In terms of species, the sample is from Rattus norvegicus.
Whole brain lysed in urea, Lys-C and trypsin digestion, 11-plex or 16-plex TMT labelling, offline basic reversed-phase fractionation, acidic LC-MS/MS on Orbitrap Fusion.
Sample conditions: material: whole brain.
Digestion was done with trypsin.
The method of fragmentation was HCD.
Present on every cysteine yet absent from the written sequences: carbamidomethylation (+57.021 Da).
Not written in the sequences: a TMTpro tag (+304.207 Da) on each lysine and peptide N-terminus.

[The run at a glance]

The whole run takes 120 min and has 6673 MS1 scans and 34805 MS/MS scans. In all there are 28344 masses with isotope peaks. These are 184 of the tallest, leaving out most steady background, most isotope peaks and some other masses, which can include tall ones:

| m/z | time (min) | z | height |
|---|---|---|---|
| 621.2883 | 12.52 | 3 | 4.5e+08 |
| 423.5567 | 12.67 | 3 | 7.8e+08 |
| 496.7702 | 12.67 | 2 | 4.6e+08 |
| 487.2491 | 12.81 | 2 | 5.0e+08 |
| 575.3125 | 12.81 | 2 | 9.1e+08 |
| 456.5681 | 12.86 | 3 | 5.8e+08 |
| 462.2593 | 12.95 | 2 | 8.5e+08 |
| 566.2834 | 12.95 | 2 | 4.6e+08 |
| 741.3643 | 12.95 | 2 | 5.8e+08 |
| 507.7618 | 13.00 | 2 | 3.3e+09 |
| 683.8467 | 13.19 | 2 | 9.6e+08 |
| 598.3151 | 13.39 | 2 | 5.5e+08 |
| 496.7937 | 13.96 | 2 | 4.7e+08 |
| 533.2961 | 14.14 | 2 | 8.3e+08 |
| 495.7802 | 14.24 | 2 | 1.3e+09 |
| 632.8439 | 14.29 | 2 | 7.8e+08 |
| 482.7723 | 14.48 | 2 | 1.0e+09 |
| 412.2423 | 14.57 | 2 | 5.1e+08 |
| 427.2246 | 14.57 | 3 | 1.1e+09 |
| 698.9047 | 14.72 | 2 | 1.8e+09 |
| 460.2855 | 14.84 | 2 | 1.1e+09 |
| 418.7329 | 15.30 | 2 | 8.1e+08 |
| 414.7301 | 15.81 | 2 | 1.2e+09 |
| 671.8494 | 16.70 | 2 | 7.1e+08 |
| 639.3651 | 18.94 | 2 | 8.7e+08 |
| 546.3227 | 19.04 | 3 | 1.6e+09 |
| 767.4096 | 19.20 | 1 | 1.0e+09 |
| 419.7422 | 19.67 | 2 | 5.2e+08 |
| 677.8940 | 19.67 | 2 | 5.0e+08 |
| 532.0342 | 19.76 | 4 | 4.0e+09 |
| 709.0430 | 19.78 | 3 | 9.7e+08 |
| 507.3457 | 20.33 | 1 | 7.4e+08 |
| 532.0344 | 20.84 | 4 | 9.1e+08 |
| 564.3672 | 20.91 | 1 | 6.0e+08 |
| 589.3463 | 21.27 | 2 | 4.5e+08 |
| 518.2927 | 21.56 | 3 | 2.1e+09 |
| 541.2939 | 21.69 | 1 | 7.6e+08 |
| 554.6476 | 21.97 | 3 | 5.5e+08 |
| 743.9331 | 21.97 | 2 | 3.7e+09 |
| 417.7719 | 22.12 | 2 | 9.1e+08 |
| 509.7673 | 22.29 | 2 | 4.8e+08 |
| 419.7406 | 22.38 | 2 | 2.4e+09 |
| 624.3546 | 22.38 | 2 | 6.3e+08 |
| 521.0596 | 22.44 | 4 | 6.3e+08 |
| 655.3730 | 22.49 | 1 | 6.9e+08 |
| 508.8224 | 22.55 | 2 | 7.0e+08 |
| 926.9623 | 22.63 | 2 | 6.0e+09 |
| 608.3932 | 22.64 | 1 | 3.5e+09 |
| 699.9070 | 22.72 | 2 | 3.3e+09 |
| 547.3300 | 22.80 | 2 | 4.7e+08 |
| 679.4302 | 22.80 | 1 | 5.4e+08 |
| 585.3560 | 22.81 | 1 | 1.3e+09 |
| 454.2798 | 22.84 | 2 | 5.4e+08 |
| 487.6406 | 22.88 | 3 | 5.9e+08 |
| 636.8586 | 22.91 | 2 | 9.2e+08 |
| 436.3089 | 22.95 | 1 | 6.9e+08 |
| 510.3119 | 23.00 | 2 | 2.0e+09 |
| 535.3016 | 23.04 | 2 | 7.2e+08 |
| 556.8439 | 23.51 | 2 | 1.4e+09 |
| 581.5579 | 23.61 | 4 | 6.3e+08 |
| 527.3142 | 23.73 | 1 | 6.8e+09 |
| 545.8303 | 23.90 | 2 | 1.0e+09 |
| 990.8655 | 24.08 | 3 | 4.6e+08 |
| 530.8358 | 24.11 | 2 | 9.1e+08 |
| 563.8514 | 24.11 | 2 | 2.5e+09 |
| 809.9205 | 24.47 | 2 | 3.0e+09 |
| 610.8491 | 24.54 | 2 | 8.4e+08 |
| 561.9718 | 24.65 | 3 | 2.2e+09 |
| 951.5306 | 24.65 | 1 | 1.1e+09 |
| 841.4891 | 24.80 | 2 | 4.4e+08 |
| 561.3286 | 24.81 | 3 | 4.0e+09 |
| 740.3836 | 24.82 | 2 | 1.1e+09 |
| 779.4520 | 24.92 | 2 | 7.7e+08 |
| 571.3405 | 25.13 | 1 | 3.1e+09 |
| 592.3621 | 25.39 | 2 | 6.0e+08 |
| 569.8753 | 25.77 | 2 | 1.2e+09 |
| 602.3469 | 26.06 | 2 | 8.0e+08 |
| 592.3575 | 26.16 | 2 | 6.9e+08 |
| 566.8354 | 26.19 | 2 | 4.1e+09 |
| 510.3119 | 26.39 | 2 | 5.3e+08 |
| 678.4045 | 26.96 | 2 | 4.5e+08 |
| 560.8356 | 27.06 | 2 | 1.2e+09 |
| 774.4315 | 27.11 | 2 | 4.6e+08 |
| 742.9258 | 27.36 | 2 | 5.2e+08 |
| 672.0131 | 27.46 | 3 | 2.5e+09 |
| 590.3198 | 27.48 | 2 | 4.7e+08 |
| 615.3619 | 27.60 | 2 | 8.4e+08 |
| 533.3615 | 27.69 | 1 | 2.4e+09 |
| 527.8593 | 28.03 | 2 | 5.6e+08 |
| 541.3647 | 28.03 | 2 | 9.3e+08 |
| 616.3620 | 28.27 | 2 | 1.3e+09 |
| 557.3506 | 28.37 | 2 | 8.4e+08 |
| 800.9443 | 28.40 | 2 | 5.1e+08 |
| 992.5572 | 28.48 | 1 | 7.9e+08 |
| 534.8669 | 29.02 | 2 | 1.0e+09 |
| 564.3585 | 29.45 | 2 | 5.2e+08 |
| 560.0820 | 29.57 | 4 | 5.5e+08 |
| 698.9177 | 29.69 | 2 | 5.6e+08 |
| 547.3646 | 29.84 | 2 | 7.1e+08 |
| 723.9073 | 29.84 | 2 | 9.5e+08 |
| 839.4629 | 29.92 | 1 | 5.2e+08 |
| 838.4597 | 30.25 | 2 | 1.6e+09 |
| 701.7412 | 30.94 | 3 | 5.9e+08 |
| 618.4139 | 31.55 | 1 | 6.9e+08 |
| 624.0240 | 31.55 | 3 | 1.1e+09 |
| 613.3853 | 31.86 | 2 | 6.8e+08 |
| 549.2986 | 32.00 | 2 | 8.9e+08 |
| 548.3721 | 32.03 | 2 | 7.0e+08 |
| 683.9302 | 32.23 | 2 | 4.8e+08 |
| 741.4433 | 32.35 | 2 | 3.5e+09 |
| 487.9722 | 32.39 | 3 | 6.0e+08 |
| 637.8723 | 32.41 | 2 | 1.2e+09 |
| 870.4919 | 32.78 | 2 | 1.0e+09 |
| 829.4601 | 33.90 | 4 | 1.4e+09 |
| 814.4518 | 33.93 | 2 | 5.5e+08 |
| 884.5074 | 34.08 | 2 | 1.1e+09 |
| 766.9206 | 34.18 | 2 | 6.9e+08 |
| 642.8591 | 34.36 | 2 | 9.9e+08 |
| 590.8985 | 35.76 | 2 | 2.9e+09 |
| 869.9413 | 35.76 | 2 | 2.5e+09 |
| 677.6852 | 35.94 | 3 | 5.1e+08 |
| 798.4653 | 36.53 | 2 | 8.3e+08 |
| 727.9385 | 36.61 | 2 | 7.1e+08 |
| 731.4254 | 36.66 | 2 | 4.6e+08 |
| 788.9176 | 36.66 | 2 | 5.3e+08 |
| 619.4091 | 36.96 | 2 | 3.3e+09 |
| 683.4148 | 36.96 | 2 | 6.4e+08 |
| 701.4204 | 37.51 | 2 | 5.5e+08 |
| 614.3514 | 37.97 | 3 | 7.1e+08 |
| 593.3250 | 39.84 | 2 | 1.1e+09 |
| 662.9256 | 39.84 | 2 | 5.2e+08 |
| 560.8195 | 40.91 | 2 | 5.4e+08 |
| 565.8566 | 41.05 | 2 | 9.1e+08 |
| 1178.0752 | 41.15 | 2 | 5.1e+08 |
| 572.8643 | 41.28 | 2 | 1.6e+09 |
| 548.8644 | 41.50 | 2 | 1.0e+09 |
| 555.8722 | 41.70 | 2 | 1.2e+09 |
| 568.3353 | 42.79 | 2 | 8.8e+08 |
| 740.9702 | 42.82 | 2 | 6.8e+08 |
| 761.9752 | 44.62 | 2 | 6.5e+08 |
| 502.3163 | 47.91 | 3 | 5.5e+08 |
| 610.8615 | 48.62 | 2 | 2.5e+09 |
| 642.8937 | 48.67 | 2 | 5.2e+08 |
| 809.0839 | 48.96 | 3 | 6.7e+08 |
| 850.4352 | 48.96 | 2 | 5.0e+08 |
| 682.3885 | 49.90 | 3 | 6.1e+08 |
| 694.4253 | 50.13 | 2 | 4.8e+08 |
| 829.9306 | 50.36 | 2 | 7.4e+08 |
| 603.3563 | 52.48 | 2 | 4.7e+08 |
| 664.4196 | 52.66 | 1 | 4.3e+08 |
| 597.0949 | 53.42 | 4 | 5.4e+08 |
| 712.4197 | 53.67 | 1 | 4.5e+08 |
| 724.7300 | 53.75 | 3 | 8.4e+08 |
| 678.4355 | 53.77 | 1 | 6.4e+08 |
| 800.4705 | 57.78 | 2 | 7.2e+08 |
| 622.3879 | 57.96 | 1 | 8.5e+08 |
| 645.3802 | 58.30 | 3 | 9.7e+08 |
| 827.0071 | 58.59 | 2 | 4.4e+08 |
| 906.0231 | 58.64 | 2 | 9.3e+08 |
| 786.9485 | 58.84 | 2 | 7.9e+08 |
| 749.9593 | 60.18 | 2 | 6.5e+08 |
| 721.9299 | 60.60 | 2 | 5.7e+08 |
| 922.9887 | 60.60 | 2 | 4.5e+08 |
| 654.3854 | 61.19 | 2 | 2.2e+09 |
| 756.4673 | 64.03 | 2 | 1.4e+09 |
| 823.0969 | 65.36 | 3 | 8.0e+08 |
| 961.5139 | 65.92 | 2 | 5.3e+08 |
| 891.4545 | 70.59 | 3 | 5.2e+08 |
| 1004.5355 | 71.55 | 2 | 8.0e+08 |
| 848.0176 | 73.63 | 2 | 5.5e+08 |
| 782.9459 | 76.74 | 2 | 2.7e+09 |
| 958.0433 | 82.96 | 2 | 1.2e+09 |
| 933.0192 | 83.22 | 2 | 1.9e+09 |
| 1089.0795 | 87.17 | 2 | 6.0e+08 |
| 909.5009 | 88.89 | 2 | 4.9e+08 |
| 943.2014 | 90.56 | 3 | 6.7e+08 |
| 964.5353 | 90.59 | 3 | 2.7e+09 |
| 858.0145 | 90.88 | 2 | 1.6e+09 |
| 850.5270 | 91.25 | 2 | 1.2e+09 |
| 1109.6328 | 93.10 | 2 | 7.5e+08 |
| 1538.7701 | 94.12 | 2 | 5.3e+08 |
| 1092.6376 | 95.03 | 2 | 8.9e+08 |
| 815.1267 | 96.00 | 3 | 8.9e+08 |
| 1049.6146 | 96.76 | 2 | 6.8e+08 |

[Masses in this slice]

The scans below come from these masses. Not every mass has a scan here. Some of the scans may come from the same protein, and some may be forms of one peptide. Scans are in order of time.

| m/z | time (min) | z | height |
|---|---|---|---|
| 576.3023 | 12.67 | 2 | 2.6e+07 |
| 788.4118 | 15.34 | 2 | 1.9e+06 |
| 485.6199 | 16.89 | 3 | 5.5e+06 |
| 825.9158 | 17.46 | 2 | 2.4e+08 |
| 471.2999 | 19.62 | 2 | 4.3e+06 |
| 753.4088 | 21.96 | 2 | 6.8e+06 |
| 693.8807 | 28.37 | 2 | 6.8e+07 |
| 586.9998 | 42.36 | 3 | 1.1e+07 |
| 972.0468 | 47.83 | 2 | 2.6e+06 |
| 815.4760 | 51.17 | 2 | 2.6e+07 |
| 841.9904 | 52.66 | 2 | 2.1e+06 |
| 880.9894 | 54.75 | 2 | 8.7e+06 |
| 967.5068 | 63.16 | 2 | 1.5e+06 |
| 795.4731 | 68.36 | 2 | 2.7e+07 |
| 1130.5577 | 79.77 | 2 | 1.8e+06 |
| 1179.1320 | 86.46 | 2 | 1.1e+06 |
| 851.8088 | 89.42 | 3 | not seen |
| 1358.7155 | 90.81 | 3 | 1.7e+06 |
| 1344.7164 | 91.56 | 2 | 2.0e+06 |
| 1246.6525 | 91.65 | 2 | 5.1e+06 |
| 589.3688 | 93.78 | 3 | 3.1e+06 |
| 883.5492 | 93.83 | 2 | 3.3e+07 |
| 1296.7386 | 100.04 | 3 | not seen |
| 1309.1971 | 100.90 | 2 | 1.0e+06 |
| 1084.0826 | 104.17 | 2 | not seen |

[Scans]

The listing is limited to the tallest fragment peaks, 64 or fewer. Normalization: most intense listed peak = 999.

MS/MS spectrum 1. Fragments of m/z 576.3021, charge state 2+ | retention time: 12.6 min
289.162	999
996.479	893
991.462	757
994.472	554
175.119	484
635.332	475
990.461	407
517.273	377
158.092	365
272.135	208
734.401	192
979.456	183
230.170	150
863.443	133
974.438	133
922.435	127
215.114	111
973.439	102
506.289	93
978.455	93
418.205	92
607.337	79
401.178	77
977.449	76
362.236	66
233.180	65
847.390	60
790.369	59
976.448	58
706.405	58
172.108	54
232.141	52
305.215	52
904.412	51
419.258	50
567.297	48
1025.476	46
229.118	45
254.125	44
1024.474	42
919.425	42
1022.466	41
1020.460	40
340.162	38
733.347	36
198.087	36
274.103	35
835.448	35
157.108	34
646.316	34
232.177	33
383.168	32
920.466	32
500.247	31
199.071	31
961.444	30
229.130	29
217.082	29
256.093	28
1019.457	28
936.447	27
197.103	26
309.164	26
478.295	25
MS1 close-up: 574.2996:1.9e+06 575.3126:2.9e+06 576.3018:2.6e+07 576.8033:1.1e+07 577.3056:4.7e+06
Identified fragments:
  175.12 y1 +R
  232.14 y2 +G
  289.16 y3 +G
  418.21 y4 +E
  517.27 y5 +V
  646.32 y6 +E
  733.35 y7 +S
  790.37 y8 +G
  362.24 b1 +G
  419.26 b2 +G
  506.29 b3 +S
  635.33 b4 +E
  734.40 b5 +V
  863.44 b6 +E
  920.47 b7 +G
  157.11 y1-H2O
  158.09 y1-NH3
  215.11 y2-NH3
  272.14 y3-NH3
  401.18 y4-NH3
  500.25 y5-NH3
  478.30 a3
  607.34 a4
  706.41 a5
  835.45 a6
  567.30 prec-H2O++
  199.07 int. SE-H2O
  217.08 int. SE
  229.12 int. EV
  256.09 int. GSE-H2O
  274.10 int. GSE
  305.22 tag ion
Possible identities:
#1 GGSEVEGGR, probability 99%

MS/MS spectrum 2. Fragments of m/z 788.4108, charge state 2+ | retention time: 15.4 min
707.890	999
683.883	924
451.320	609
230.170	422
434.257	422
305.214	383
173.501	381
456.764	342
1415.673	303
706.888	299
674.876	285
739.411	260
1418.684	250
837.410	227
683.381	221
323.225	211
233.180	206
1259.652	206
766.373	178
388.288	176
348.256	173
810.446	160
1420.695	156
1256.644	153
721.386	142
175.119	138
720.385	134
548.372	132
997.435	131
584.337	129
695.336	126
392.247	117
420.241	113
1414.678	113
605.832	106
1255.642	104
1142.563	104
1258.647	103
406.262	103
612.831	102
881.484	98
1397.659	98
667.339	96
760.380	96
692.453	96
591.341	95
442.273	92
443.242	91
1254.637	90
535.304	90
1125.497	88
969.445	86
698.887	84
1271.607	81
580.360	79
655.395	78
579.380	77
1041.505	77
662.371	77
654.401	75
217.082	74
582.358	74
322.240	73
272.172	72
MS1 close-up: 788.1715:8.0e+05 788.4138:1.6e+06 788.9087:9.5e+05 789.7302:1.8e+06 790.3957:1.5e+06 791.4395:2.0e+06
Identified fragments:
  451.32 y1 +K
  579.38 y2 +Q
  739.41 y3 +C
  810.45 y4 +A
  881.48 y5 +A
  1041.51 y6 +C
  1142.56 y7 +T
  434.26 b1 +E
  535.30 b2 +T
  695.34 b3 +C
  766.37 b4 +A
  837.41 b5 +A
  997.44 b6 +C
  1125.50 b7 +Q
  406.26 a1
  667.34 a3
  969.45 a6
  305.21 tag ion
Possible identities:
#1 ETCAACQK, probability 99%

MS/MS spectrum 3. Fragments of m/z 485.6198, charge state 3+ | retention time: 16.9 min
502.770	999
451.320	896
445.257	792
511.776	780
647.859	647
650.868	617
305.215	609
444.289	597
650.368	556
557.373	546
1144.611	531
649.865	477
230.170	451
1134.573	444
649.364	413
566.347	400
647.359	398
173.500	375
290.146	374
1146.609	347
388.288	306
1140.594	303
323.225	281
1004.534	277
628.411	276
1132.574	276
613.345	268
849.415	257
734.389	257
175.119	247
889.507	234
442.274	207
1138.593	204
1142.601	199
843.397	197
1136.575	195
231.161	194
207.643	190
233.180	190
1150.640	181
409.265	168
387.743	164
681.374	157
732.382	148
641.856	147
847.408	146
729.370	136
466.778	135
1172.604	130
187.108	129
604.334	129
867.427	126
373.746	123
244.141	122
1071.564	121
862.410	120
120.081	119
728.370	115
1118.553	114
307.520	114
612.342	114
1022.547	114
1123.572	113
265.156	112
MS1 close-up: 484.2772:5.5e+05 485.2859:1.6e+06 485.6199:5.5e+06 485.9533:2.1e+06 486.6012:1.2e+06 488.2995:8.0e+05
Identified fragments:
  451.32 y1 +K
  566.35 y2 +D
  681.37 y3 +D
  231.16 b1++ +R
  323.23 b3++ +LA
  387.74 b4++ +E
  889.51 b5 +D
  445.26 b5++
  1004.53 b6 +D
  502.77 b6++
  557.37 b2-NH3
  628.41 b3-NH3
  305.22 tag ion
Possible identities:
#1 RLAEDDK, probability 98%

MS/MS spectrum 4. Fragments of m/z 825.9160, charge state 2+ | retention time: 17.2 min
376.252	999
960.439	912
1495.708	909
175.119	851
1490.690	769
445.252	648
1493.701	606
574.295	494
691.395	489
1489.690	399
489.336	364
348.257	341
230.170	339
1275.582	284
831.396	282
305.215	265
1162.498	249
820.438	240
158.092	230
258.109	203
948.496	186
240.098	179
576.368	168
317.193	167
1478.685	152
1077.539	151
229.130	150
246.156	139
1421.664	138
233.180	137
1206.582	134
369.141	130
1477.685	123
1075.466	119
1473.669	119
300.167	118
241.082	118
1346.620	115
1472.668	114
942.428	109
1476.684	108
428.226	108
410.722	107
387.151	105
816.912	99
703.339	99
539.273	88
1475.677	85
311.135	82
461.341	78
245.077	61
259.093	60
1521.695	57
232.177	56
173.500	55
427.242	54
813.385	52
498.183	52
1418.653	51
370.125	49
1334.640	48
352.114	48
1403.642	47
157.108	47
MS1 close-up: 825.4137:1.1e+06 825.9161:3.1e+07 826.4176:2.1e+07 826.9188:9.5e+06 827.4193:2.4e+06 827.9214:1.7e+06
Identified fragments:
  175.12 y1 +R
  246.16 y2 +A
  317.19 y3 +A
  445.25 y4 +Q
  574.30 y5 +E
  703.34 y6 +E
  831.40 y7 +Q
  960.44 y8 +E
  1075.47 y9 +D
  1162.50 y10 +S
  1275.58 y11 +L
  376.25 b1 +A
  489.34 b2 +L
  576.37 b3 +S
  691.40 b4 +D
  820.44 b5 +E
  948.50 b6 +Q
  1077.54 b7 +E
  1206.58 b8 +E
  1334.64 b9 +Q
  157.11 y1-H2O
  158.09 y1-NH3
  229.13 y2-NH3
  300.17 y3-NH3
  427.24 y4-H2O
  428.23 y4-NH3
  813.39 y7-H2O
  942.43 y8-H2O
  348.26 a1
  461.34 a2
  816.91 prec-H2O++
  240.10 int. EQ-H2O
  241.08 int. EE-H2O
  245.08 int. DE
  258.11 int. EQ
  259.09 int. EE
  369.14 int. EQE-H2O
  387.15 int. EQE
  305.22 tag ion
Possible identities:
#1 ALSDEQEEQAAR, probability 99%

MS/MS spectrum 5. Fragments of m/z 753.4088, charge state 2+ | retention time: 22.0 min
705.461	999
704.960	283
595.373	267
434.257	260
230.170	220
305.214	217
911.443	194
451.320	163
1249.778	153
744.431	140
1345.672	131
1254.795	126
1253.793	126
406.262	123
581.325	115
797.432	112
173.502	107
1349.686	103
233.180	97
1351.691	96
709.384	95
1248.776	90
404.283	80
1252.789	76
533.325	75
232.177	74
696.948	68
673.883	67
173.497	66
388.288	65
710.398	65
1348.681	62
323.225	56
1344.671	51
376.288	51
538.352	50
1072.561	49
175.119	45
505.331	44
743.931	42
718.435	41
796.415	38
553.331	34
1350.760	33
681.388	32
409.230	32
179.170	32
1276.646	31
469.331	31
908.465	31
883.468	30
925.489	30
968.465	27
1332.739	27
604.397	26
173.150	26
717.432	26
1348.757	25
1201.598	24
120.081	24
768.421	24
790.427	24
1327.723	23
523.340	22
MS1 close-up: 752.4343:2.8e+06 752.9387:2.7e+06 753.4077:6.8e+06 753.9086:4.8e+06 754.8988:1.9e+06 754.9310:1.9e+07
Identified fragments:
  451.32 y1 +K
  538.35 y2 +S
  595.37 y3 +G
  710.40 y4 +D
  797.43 y5 +S
  925.49 y6 +Q
  1072.56 y7 +F
  434.26 b1 +E
  581.33 b2 +F
  709.38 b3 +Q
  796.42 b4 +S
  911.44 b5 +D
  968.47 b6 +G
  908.47 y6-NH3
  406.26 a1
  553.33 a2
  681.39 a3
  768.42 a4
  120.08 imm(F)
  305.21 tag ion
Possible identities:
#1 EFQSDGSK, probability 99%

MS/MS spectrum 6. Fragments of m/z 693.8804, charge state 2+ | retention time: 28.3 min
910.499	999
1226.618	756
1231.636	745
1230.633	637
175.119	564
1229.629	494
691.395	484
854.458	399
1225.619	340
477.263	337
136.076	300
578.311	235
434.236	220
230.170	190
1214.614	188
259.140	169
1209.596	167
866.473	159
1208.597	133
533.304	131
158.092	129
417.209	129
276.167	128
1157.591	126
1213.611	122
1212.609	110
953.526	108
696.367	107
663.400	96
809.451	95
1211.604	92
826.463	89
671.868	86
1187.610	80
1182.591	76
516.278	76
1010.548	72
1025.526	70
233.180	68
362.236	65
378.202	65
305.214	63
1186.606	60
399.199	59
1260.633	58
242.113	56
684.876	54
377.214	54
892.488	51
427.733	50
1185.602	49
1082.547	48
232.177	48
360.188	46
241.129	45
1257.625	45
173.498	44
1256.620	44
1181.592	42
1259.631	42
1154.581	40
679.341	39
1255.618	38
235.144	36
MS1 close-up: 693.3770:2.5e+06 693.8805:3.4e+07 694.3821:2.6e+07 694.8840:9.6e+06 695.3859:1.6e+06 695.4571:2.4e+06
Identified fragments:
  175.12 y1 +R
  276.17 y2 +T
  377.21 y3 +T
  434.24 y4 +G
  533.30 y5 +V
  696.37 y6 +Y
  809.45 y7 +L
  910.50 y8 +T
  1025.53 y9 +D
  362.24 b1 +G
  477.26 b2 +D
  578.31 b3 +T
  691.40 b4 +L
  854.46 b5 +Y
  953.53 b6 +V
  1010.55 b7 +G
  158.09 y1-NH3
  259.14 y2-NH3
  360.19 y3-NH3
  417.21 y4-NH3
  516.28 y5-NH3
  679.34 y6-NH3
  892.49 y8-H2O
  663.40 a4
  826.46 a5
  684.88 prec-H2O++
  378.20 int. TLY
  136.08 imm(Y)
  305.21 tag ion
Possible identities:
#1 GDTLYVGTTR, probability 99%

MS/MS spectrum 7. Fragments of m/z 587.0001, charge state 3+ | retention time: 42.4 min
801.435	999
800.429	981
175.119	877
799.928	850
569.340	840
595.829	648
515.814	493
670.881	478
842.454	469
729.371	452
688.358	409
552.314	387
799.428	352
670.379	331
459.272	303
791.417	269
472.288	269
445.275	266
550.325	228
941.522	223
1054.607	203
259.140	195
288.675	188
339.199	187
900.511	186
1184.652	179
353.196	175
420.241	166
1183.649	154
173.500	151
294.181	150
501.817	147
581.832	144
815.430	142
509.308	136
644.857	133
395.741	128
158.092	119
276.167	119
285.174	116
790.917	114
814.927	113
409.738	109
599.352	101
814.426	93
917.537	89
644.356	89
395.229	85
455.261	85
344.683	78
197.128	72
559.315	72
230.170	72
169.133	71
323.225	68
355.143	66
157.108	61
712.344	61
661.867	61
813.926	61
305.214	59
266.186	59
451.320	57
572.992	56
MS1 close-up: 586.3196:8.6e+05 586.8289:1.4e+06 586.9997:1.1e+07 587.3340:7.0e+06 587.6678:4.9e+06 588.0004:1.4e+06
Identified fragments:
  175.12 y1 +R
  276.17 y2 +T
  472.29 y4 +PV
  569.34 y5 +P
  285.17 y5++
  729.37 y6 +C
  842.45 y7 +I
  941.52 y8 +V
  1054.61 y9 +L
  1183.65 y10 +E
  670.38 y11++ +R
  420.24 b1 +D
  288.68 b2++ +R
  353.20 b3++ +E
  409.74 b4++ +L
  917.54 b5 +V
  459.27 b5++
  515.81 b6++ +I
  595.83 b7++ +C
  644.36 b8++ +P
  157.11 y1-H2O
  158.09 y1-NH3
  259.14 y2-NH3
  455.26 y4-NH3
  552.31 y5-NH3
  712.34 y6-NH3
  661.87 y11-NH3++
  559.32 b2-NH3
  688.36 b3-NH3
  344.68 b3-NH3++
  801.44 b4-NH3
  900.51 b5-NH3
  169.13 int. PV-CO
  197.13 int. PV
  294.18 int. PPV
  355.14 int. CPP
  395.23 int. PPVT
  305.21 tag ion
  644.86 b8++ isotope
  670.88 y11++ isotope
  1184.65 y10 isotope
Possible identities:
#1 DRELVICPPVTR, probability 99%

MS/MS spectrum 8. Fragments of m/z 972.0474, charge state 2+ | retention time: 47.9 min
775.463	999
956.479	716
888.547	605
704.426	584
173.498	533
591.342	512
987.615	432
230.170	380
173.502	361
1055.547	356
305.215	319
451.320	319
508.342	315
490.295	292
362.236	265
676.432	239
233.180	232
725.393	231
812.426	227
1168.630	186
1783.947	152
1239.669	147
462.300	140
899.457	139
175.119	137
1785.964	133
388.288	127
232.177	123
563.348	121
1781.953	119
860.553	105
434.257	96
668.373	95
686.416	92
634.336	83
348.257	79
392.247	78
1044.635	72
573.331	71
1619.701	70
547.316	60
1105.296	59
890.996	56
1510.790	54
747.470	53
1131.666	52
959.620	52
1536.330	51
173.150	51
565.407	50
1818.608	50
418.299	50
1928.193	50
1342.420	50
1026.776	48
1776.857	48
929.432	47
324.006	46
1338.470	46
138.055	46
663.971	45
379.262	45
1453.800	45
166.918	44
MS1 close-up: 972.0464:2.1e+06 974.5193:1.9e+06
Identified fragments:
  451.32 y1 +K
  508.34 y2 +G
  668.37 y3 +C
  725.39 y4 +G
  812.43 y5 +S
  899.46 y6 +S
  956.48 y7 +G
  1055.55 y8 +V
  1168.63 y9 +L
  1239.67 y10 +A
  1453.80 y12 +TL
  362.24 b1 +G
  490.30 b2 +Q
  591.34 b3 +T
  704.43 b4 +L
  775.46 b5 +A
  888.55 b6 +L
  987.62 b7 +V
  1044.64 b8 +G
  1131.67 b9 +S
  573.33 b3-H2O
  686.42 b4-H2O
  462.30 a2
  563.35 a3
  676.43 a4
  747.47 a5
  860.55 a6
  959.62 a7
  305.22 tag ion
Possible identities:
#1 GQTLALVGSSGCGK, probability 99%

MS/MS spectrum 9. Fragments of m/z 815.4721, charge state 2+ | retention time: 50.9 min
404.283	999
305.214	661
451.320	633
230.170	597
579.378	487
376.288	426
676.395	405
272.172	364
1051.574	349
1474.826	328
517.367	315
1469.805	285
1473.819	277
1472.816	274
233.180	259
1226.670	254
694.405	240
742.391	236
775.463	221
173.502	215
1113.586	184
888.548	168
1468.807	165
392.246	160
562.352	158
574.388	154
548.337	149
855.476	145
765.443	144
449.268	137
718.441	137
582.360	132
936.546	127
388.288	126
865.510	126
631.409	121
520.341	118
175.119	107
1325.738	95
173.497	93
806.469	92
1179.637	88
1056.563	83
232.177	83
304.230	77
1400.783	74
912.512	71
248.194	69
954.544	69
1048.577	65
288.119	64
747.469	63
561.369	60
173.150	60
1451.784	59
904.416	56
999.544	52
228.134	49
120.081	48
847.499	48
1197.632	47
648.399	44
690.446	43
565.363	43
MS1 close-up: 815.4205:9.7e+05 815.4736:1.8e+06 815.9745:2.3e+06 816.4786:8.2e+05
Identified fragments:
  451.32 y1 +K
  579.38 y2 +Q
  694.41 y3 +D
  765.44 y4 +A
  912.51 y5 +F
  999.54 y6 +S
  1056.56 y7 +G
  1113.59 y8 +G
  1226.67 y9 +L
  404.28 b1 +V
  517.37 b2 +L
  574.39 b3 +G
  631.41 b4 +G
  718.44 b5 +S
  865.51 b6 +F
  936.55 b7 +A
  1051.57 b8 +D
  1179.64 b9 +Q
  561.37 y2-H2O
  562.35 y2-NH3
  676.40 y3-H2O
  847.50 b6-H2O
  376.29 a1
  690.45 a5
  806.47 prec-H2O++
  228.13 int. LGG
  120.08 imm(F)
  305.21 tag ion
Possible identities:
#1 VLGGSFADQK, probability 99%

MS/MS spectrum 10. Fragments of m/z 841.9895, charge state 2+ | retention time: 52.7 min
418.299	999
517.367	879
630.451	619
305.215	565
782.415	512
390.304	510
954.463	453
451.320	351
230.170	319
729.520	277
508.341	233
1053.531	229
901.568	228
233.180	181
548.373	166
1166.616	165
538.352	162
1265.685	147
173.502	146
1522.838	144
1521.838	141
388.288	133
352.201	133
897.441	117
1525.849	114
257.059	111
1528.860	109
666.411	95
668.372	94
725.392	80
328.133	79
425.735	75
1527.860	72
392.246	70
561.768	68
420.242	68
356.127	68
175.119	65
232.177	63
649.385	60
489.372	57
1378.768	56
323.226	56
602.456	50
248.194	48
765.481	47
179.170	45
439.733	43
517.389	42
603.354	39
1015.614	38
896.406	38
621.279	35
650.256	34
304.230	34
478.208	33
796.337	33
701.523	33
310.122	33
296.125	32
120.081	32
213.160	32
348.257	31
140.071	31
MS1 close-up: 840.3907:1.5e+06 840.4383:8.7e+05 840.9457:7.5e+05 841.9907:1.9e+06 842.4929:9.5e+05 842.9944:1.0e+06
Identified fragments:
  451.32 y1 +K
  508.34 y2 +G
  668.37 y3 +C
  725.39 y4 +G
  782.42 y5 +G
  897.44 y6 +D
  954.46 y7 +G
  1053.53 y8 +V
  1166.62 y9 +I
  1265.69 y10 +V
  418.30 b1 +I
  517.37 b2 +V
  630.45 b3 +I
  729.52 b4 +V
  901.57 b6 +GD
  1015.61 b8 +GG
  390.30 a1
  489.37 a2
  602.46 a3
  701.52 a4
  213.16 int. VI
  305.22 tag ion
Possible identities:
#1 IVIVGDGGCGK, probability 99%

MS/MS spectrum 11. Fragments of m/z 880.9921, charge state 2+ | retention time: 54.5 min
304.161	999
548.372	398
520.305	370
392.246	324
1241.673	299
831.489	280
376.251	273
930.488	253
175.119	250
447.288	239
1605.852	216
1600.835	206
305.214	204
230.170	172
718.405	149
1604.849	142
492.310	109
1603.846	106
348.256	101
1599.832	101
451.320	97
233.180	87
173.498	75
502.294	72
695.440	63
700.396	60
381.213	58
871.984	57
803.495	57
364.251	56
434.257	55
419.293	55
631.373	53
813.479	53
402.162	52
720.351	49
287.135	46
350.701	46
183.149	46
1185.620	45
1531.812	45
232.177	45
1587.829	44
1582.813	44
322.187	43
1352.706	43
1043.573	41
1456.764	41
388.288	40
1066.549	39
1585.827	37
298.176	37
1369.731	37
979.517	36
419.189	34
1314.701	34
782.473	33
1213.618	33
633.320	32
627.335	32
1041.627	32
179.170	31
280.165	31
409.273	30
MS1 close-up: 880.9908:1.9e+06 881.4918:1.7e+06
Identified fragments:
  175.12 y1 +R
  304.16 y2 +E
  419.19 y3 +D
  633.32 y5 +TI
  720.35 y6 +S
  930.49 y8 +PI
  1043.57 y9 +L
  1241.67 y11 +PT
  1369.73 y12 +Q
  392.25 b1 +S
  520.31 b2 +Q
  718.41 b4 +PT
  831.49 b5 +L
  1041.63 b7 +PI
  287.14 y2-NH3
  402.16 y3-NH3
  1352.71 y12-NH3
  502.29 b2-H2O
  700.40 b4-H2O
  813.48 b5-H2O
  364.25 a1
  492.31 a2
  803.50 a5
  871.98 prec-H2O++
  280.17 int. PIS-H2O
  298.18 int. PIS
  627.34 int. PISTID
  305.21 tag ion
Possible identities:
#1 SQPTLPISTIDER, probability 99%

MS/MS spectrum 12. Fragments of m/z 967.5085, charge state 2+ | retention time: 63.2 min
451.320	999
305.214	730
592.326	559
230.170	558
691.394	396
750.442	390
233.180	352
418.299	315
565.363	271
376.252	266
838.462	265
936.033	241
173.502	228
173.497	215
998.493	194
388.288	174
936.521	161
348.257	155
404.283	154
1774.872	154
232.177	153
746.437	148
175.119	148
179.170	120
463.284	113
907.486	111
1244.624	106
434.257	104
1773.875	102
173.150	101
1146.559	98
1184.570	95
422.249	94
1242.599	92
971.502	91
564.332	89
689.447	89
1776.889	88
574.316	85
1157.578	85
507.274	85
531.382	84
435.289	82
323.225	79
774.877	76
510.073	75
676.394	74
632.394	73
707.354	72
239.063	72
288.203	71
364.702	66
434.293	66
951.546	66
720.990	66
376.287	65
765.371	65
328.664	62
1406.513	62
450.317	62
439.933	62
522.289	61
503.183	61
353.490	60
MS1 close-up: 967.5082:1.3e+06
Identified fragments:
  451.32 y1 +K
  565.36 y2 +N
  750.44 y4 +GQ
  936.52 y5 +W
  376.25 b1 +A
  463.28 b2 +S
  592.33 b3 +E
  691.39 b4 +V
  838.46 b5 +F
  998.49 b6 +C
  1184.57 b7 +W
  434.29 y1-NH3
  676.39 y3-NH3
  574.32 b3-H2O
  348.26 a1
  435.29 a2
  564.33 a3
  305.21 tag ion
Possible identities:
#1 ASEVFCWGQNK, probability 99%

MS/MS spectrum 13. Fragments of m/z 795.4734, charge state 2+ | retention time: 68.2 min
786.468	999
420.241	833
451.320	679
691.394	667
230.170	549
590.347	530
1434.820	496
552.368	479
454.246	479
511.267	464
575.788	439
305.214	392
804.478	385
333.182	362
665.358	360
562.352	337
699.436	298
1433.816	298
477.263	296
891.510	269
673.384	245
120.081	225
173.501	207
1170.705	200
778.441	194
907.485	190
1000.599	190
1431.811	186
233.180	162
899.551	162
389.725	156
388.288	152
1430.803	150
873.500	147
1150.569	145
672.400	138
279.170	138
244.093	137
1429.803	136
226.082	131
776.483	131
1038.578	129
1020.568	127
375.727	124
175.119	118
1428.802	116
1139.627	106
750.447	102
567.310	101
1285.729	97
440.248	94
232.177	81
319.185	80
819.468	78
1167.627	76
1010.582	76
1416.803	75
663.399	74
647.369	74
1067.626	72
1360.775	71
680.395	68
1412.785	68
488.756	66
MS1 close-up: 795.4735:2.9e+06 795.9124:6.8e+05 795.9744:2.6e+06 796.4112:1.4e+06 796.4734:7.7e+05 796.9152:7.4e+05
Identified fragments:
  451.32 y1 +K
  552.37 y2 +T
  699.44 y3 +F
  786.47 y4 +S
  899.55 y5 +I
  1000.60 y6 +T
  1170.71 y8 +GL
  420.24 b1 +D
  477.26 b2 +G
  590.35 b3 +L
  691.39 b4 +T
  804.48 b5 +I
  891.51 b6 +S
  1038.58 b7 +F
  1139.63 b8 +T
  673.38 b4-H2O
  873.50 b6-H2O
  1020.57 b7-H2O
  562.35 a3
  663.40 a4
  776.48 a5
  1010.58 a7
  120.08 imm(F)
  305.21 tag ion
Possible identities:
#1 DGLTISFTK, probability 99%

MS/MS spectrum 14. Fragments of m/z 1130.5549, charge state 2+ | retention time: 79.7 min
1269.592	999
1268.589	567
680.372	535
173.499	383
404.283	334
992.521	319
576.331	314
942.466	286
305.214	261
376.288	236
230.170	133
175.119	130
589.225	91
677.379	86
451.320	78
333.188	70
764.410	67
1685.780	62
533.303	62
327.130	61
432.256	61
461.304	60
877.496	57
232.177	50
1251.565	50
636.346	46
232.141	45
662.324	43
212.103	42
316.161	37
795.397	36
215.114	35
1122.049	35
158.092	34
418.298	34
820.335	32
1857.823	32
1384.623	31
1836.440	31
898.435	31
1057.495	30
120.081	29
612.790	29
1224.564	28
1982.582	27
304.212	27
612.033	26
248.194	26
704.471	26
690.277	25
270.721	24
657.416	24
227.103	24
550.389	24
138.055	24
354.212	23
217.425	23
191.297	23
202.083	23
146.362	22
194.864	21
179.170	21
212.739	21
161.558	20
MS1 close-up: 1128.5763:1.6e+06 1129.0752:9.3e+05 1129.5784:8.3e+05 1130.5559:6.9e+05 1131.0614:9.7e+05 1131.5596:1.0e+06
Identified fragments:
  175.12 y1 +R
  232.14 y2 +G
  333.19 y3 +T
  432.26 y4 +V
  533.30 y5 +T
  680.37 y6 +F
  795.40 y7 +D
  942.47 y8 +F
  1057.50 y9 +D
  1268.59 y11 +PN
  404.28 b1 +V
  461.30 b2 +G
  576.33 b3 +D
  677.38 b4 +T
  764.41 b5 +S
  877.50 b6 +L
  992.52 b7 +D
  158.09 y1-NH3
  215.11 y2-NH3
  316.16 y3-NH3
  1251.57 y11-NH3
  376.29 a1
  1122.05 prec-NH3++
  212.10 int. PN
  327.13 int. DPN
  589.23 int. PNDFD
  120.08 imm(F)
  305.21 tag ion
Possible identities:
#1 VGDTSLDPNDFDFTVTGR, probability 99%

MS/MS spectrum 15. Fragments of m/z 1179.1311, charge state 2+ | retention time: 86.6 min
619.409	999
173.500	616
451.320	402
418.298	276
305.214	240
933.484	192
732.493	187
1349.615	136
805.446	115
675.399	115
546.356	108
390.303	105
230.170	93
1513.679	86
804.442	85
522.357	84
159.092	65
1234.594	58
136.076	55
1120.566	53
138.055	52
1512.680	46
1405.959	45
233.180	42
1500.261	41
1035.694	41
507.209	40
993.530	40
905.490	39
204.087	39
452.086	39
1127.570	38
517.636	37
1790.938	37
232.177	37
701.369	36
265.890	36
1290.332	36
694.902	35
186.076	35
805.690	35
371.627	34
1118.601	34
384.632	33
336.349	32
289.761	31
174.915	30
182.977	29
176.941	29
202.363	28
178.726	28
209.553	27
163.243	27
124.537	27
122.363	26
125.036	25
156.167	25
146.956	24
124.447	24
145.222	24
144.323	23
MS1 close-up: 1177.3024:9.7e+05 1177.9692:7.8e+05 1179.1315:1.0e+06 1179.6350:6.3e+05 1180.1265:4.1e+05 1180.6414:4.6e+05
Identified fragments:
  451.32 y1 +K
  522.36 y2 +A
  619.41 y3 +P
  732.49 y4 +I
  418.30 b1 +I
  546.36 b2 +Q
  675.40 b3 +E
  804.44 b4 +E
  933.48 b5 +E
  1234.59 b7 +WD
  1349.62 b8 +D
  1512.68 b9 +Y
  390.30 a1
  905.49 a5
  507.21 int. DDYI
  136.08 imm(Y)
  159.09 imm(W)
  305.21 tag ion
Possible identities:
#1 IQEEEWDDYIIPAK, probability 99%

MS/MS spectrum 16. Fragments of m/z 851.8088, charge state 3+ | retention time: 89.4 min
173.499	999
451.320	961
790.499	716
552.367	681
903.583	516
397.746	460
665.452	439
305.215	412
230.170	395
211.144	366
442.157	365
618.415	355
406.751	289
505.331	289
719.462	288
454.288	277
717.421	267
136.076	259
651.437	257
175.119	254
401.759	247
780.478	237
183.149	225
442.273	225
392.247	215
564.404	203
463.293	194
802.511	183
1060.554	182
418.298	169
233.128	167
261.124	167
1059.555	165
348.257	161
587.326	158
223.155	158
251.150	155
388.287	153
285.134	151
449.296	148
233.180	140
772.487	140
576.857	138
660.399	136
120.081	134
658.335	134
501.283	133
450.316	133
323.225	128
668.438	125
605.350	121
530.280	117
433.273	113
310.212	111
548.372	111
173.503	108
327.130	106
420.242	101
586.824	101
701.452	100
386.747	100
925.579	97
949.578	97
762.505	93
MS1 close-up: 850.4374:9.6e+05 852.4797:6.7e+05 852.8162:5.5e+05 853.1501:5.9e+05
Identified fragments:
  451.32 y1 +K
  552.37 y2 +T
  665.45 y3 +I
  802.51 y4 +H
  401.76 y4++
  949.58 y5 +F
  605.35 y7++ +PY
  392.25 b1 +S
  505.33 b2 +I
  618.42 b3 +L
  719.46 b4 +T
  790.50 b5 +A
  903.58 b6 +I
  701.45 b4-H2O
  772.49 b5-H2O
  762.51 a5
  327.13 int. PND
  442.16 int. PNDD
  658.34 int. PYFHI
  120.08 imm(F)
  136.08 imm(Y)
  305.22 tag ion
Possible identities:
#1 SILTAIPNDDPYFHITK, probability 99%

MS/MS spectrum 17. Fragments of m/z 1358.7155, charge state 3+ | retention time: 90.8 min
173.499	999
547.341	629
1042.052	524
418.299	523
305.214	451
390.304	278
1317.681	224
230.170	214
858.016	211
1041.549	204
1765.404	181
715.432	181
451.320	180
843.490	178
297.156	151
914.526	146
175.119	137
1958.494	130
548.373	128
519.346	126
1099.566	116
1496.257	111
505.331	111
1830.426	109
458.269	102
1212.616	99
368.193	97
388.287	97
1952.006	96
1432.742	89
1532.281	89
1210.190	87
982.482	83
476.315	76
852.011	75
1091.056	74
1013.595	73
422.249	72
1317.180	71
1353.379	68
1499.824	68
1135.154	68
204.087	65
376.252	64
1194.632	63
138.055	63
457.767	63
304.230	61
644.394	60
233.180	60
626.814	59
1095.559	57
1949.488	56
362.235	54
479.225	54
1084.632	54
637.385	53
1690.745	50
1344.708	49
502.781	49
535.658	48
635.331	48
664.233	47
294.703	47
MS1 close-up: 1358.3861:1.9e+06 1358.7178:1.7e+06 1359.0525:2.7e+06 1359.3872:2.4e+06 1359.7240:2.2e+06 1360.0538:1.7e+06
Identified fragments:
  175.12 y1 +R
  1041.55 y17++
  1317.18 y22++
  418.30 b1 +I
  547.34 b2 +E
  644.39 b3 +P
  715.43 b4 +A
  843.49 b5 +Q
  914.53 b6 +A
  1013.60 b7 +V
  1084.63 b8 +A
  390.30 a1
  519.35 a2
  297.16 int. PAQ
  368.19 int. PAQA
  305.21 tag ion
Possible identities:
#1 IEPAQAVAEVEPLPEDYYTRPVNLTEVTTLQQR, probability 90%

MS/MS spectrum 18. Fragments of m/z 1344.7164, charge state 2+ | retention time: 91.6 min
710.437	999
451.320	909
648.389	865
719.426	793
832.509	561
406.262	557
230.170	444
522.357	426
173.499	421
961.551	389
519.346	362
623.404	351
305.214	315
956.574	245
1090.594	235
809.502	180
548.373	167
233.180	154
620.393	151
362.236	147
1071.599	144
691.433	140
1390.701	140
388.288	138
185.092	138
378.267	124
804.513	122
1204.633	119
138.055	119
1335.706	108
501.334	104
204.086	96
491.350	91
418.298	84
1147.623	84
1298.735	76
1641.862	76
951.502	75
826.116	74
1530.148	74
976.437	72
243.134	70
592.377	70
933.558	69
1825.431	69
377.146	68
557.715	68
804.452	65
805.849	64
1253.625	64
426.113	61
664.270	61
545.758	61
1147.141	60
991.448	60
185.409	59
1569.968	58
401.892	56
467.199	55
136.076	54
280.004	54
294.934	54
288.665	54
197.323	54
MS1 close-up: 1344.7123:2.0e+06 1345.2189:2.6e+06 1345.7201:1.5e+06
Identified fragments:
  451.32 y1 +K
  522.36 y2 +A
  623.40 y3 +T
  710.44 y4 +S
  809.50 y5 +V
  956.57 y6 +F
  1071.60 y7 +D
  1298.74 y9 +LN
  406.26 b1 +T
  519.35 b2 +L
  648.39 b3 +E
  719.43 b4 +A
  832.51 b5 +L
  961.55 b6 +E
  1090.59 b7 +E
  1147.62 b8 +G
  1204.63 b9 +G
  1390.70 b11 +GE
  501.33 b2-H2O
  378.27 a1
  491.35 a2
  620.39 a3
  691.43 a4
  804.51 a5
  933.56 a6
  1335.71 prec-H2O++
  243.13 int. LE
  377.15 int. NDF
  305.21 tag ion
Possible identities:
#1 TLEALEEGGGELNDFVSTAK, probability 99%

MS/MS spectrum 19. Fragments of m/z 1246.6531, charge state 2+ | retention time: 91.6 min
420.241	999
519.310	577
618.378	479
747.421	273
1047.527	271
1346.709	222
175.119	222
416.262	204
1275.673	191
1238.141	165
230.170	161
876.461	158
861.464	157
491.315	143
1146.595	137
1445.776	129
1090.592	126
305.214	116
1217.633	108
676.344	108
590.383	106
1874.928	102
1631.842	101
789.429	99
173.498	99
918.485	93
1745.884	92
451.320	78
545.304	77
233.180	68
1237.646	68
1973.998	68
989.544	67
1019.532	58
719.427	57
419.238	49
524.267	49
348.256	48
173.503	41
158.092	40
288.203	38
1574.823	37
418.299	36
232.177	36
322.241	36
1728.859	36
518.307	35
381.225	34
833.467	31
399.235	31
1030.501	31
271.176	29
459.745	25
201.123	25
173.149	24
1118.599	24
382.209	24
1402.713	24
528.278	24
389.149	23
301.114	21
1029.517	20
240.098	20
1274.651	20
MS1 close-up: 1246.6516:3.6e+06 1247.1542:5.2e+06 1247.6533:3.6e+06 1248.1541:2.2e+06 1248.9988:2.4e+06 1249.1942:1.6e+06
Identified fragments:
  175.12 y1 +R
  288.20 y2 +L
  416.26 y3 +Q
  545.30 y4 +E
  676.34 y5 +M
  789.43 y6 +L
  876.46 y7 +S
  989.54 y8 +L
  1090.59 y9 +T
  1275.67 y11 +GQ
  1346.71 y12 +A
  1445.78 y13 +V
  1574.82 y14 +E
  1631.84 y15 +G
  1745.88 y16 +N
  1874.93 y17 +E
  1974.00 y18 +V
  420.24 b1 +D
  519.31 b2 +V
  618.38 b3 +V
  747.42 b4 +E
  861.46 b5 +N
  918.49 b6 +G
  1047.53 b7 +E
  1146.60 b8 +V
  1217.63 b9 +A
  1274.65 b10 +G
  1402.71 b11 +Q
  158.09 y1-NH3
  271.18 y2-NH3
  399.24 y3-NH3
  528.28 y4-NH3
  1728.86 y16-NH3
  1029.52 b7-H2O
  1030.50 b7-NH3
  491.32 a2
  590.38 a3
  719.43 a4
  833.47 a5
  1019.53 a7
  1118.60 a8
  1237.65 prec-H2O++
  1238.14 prec-NH3++
  201.12 int. LS
  301.11 int. ENG
  389.15 int. MEQ
  305.21 tag ion
Possible identities:
#1 DVVENGEVAGQTLSLMEQLR, probability 99%

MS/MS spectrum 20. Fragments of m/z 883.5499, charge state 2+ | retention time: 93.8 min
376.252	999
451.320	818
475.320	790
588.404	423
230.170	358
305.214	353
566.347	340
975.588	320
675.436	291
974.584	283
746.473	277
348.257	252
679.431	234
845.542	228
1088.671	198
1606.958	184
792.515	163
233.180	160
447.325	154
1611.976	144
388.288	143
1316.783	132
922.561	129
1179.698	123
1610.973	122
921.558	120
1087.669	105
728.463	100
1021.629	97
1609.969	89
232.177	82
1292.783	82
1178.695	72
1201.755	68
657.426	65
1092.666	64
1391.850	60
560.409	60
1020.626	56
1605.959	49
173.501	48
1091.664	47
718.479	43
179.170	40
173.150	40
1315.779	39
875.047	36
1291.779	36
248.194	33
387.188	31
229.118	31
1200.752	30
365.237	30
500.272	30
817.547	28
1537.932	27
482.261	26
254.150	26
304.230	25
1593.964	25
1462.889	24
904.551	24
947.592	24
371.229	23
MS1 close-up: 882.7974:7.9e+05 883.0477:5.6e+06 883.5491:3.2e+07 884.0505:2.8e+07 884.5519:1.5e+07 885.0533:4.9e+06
Identified fragments:
  451.32 y1 +K
  566.35 y2 +D
  679.43 y3 +L
  792.52 y4 +L
  921.56 y5 +E
  1020.63 y6 +V
  1091.66 y7 +A
  1178.70 y8 +S
  1291.78 y9 +L
  376.25 b1 +A
  475.32 b2 +V
  588.40 b3 +L
  675.44 b4 +S
  746.47 b5 +A
  845.54 b6 +V
  974.58 b7 +E
  1087.67 b8 +L
  1200.75 b9 +L
  1315.78 b10 +D
  657.43 b4-H2O
  728.46 b5-H2O
  348.26 a1
  447.33 a2
  560.41 a3
  718.48 a5
  817.55 a6
  229.12 int. VE
  371.23 int. VLSA
  387.19 int. SAVE
  305.21 tag ion
  922.56 y5 isotope
  975.59 b7 isotope
  1092.67 y7 isotope
Possible identities:
#1 AVLSAVELLDK, probability 99%

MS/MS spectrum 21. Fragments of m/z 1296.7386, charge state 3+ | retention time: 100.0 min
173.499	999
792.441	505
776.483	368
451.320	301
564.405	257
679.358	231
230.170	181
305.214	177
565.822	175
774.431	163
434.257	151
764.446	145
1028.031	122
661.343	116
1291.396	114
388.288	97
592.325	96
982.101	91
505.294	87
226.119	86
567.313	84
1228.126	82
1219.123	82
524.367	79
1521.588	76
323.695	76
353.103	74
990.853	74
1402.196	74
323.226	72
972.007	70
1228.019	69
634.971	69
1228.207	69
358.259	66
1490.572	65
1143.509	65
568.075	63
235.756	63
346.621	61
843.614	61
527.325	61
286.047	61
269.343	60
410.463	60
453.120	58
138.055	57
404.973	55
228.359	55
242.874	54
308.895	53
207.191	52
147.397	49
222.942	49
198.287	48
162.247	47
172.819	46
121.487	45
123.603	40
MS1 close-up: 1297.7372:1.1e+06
Identified fragments:
  451.32 y1 +K
  564.41 y2 +L
  776.48 y4 +PD
  982.10 y12++
  434.26 b1 +E
  505.29 b2 +A
  592.33 b3 +S
  679.36 b4 +S
  792.44 b5 +L
  661.34 b4-H2O
  774.43 b5-H2O
  1219.12 b20-NH3++
  764.45 a5
  567.31 int. PQLVE
  305.21 tag ion
Possible identities:
#1 EASSLPQLVEMIADHQIETGLLKPDLK, probability 90%

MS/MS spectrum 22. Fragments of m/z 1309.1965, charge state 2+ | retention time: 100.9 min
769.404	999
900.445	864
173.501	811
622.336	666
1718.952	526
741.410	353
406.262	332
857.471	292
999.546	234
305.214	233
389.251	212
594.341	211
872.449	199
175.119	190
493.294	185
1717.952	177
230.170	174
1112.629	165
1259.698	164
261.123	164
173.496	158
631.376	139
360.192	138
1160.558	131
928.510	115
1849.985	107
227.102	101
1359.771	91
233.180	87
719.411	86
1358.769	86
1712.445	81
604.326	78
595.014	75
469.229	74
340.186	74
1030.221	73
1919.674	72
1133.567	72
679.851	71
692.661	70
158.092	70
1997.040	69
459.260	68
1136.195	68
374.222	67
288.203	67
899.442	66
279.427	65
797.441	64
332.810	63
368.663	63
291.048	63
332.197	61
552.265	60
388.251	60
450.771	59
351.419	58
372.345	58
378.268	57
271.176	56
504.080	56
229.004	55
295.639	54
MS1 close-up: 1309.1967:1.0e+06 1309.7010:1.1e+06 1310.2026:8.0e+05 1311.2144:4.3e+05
Identified fragments:
  175.12 y1 +R
  288.20 y2 +L
  389.25 y3 +T
  631.38 y5 +LE
  857.47 y7 +PE
  928.51 y8 +A
  999.55 y9 +A
  1112.63 y10 +I
  1259.70 y11 +F
  1358.77 y12 +V
  1717.95 y15 +PYV
  406.26 b1 +T
  493.29 b2 +S
  622.34 b3 +E
  769.40 b4 +F
  900.45 b5 +M
  1160.56 b7 +PY
  158.09 y1-NH3
  271.18 y2-NH3
  604.33 b3-H2O
  378.27 a1
  594.34 a3
  741.41 a4
  872.45 a5
  227.10 int. PE
  261.12 int. PY
  332.20 int. FIA
  340.19 int. PEL
  360.19 int. PYV
  459.26 int. PYVV
  469.23 int. PELE
  719.41 int. PYVVFI
  305.21 tag ion
  1359.77 y12 isotope
Possible identities:
#1 TSEFMPYVVFIAAPELETLR, probability 99%

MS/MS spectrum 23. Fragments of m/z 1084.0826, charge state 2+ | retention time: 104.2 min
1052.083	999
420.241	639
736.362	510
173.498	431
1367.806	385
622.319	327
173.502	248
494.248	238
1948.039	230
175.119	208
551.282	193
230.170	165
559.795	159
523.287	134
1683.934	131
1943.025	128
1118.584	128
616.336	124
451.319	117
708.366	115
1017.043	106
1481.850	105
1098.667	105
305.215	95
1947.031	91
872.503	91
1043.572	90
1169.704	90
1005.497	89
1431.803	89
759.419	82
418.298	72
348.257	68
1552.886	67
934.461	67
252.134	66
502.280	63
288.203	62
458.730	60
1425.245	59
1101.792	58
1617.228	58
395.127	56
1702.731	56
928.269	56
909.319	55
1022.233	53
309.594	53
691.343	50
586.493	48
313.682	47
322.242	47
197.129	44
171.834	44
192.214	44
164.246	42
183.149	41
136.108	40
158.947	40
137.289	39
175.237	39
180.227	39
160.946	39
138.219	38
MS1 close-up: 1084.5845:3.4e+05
Identified fragments:
  175.12 y1 +R
  288.20 y2 +L
  420.24 b1 +D
  551.28 b2 +M
  622.32 b3 +A
  736.36 b4 +N
  934.46 b6 +PT
  1005.50 b7 +A
  1118.58 b8 +L
  502.28 y4-CH4SO
  759.42 y7-CH4SO
  872.50 y8-CH4SO
  1098.67 y10-CH4SO
  1169.70 y11-CH4SO
  1367.81 y13-CH4SO
  1481.85 y14-CH4SO
  1552.89 y15-CH4SO
  1683.93 y16-CH4SO
  523.29 a2
  708.37 a4
  1052.08 prec-CH4SO++
  305.22 tag ion
Possible identities:
#1 DMANPTALLLSAVM(ox)MLR, probability 50%
#2 DMANPTALLLSAVMM(ox)LR, probability 45%
Too few site-determining ions to place the modification firmly.

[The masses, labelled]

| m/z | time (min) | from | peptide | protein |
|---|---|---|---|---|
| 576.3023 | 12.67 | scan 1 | GGSEVEGGR | Clasp1 |
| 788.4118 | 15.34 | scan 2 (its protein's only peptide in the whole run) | ETCAACQK | Limd2 (rests on one peptide) |
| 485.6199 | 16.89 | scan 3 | RLAEDDK | Usp9x |
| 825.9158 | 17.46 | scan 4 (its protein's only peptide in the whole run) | ALSDEQEEQAAR | Phf24 (rests on one peptide) |
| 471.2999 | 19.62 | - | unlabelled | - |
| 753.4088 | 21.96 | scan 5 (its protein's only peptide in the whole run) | EFQSDGSK | Thoc2 (rests on one peptide) |
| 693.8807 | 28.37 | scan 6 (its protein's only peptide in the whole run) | GDTLYVGTTR | Eml2 (rests on one peptide) |
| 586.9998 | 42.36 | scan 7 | DRELVICPPVTR | Wdr7 |
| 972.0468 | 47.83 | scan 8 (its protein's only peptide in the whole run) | GQTLALVGSSGCGK | Abcb1a (rests on one peptide) |
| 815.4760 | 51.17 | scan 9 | VLGGSFADQK | Usp9x |
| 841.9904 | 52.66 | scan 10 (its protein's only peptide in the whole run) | IVIVGDGGCGK | Rhof (rests on one peptide) |
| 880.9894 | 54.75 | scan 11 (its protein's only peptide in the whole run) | SQPTLPISTIDER | Lsp1 (rests on one peptide) |
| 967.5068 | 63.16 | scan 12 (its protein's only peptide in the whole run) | ASEVFCWGQNK | Herc4 (rests on one peptide) |
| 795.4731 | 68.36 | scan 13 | DGLTISFTK | Usp9x |
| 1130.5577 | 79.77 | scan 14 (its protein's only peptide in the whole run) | VGDTSLDPNDFDFTVTGR | Mecp2 (rests on one peptide) |
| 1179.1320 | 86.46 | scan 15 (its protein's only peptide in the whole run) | IQEEEWDDYIIPAK | Arhgef28 (rests on one peptide) |
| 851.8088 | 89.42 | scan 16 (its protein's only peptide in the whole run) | SILTAIPNDDPYFHITK | Cog8 (rests on one peptide) |
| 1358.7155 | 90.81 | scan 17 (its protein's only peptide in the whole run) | IEPAQAVAEVEPLPEDYYTRPVNLTEVTTLQQR | Dctn4 (rests on one peptide) |
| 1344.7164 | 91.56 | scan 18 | TLEALEEGGGELNDFVSTAK | Sbno1 |
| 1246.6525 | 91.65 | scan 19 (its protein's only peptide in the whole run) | DVVENGEVAGQTLSLMEQLR | Qars1 (rests on one peptide) |
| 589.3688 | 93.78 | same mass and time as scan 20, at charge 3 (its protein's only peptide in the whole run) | AVLSAVELLDK | Itih4 (rests on one peptide) |
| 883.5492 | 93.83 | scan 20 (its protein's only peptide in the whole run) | AVLSAVELLDK | Itih4 (rests on one peptide) |
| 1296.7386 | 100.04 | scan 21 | EASSLPQLVEMIADHQIETGLLKPDLK | Slc4a4 (or a close relative) |
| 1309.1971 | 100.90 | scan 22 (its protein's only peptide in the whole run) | TSEFMPYVVFIAAPELETLR | Pals2 (rests on one peptide) |
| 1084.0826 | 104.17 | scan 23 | DMANPTALLLSAVM(ox)MLR (site uncertain) | Idh3a |

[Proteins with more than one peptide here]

- Scans 3, 9 and 13: 3 peptides of ubiquitinyl hydrolase 1 (Usp9x, A0A0G2K2C7). These scans cover residues 122-130, 493-499 and 1718-1727 of its 2559 residues.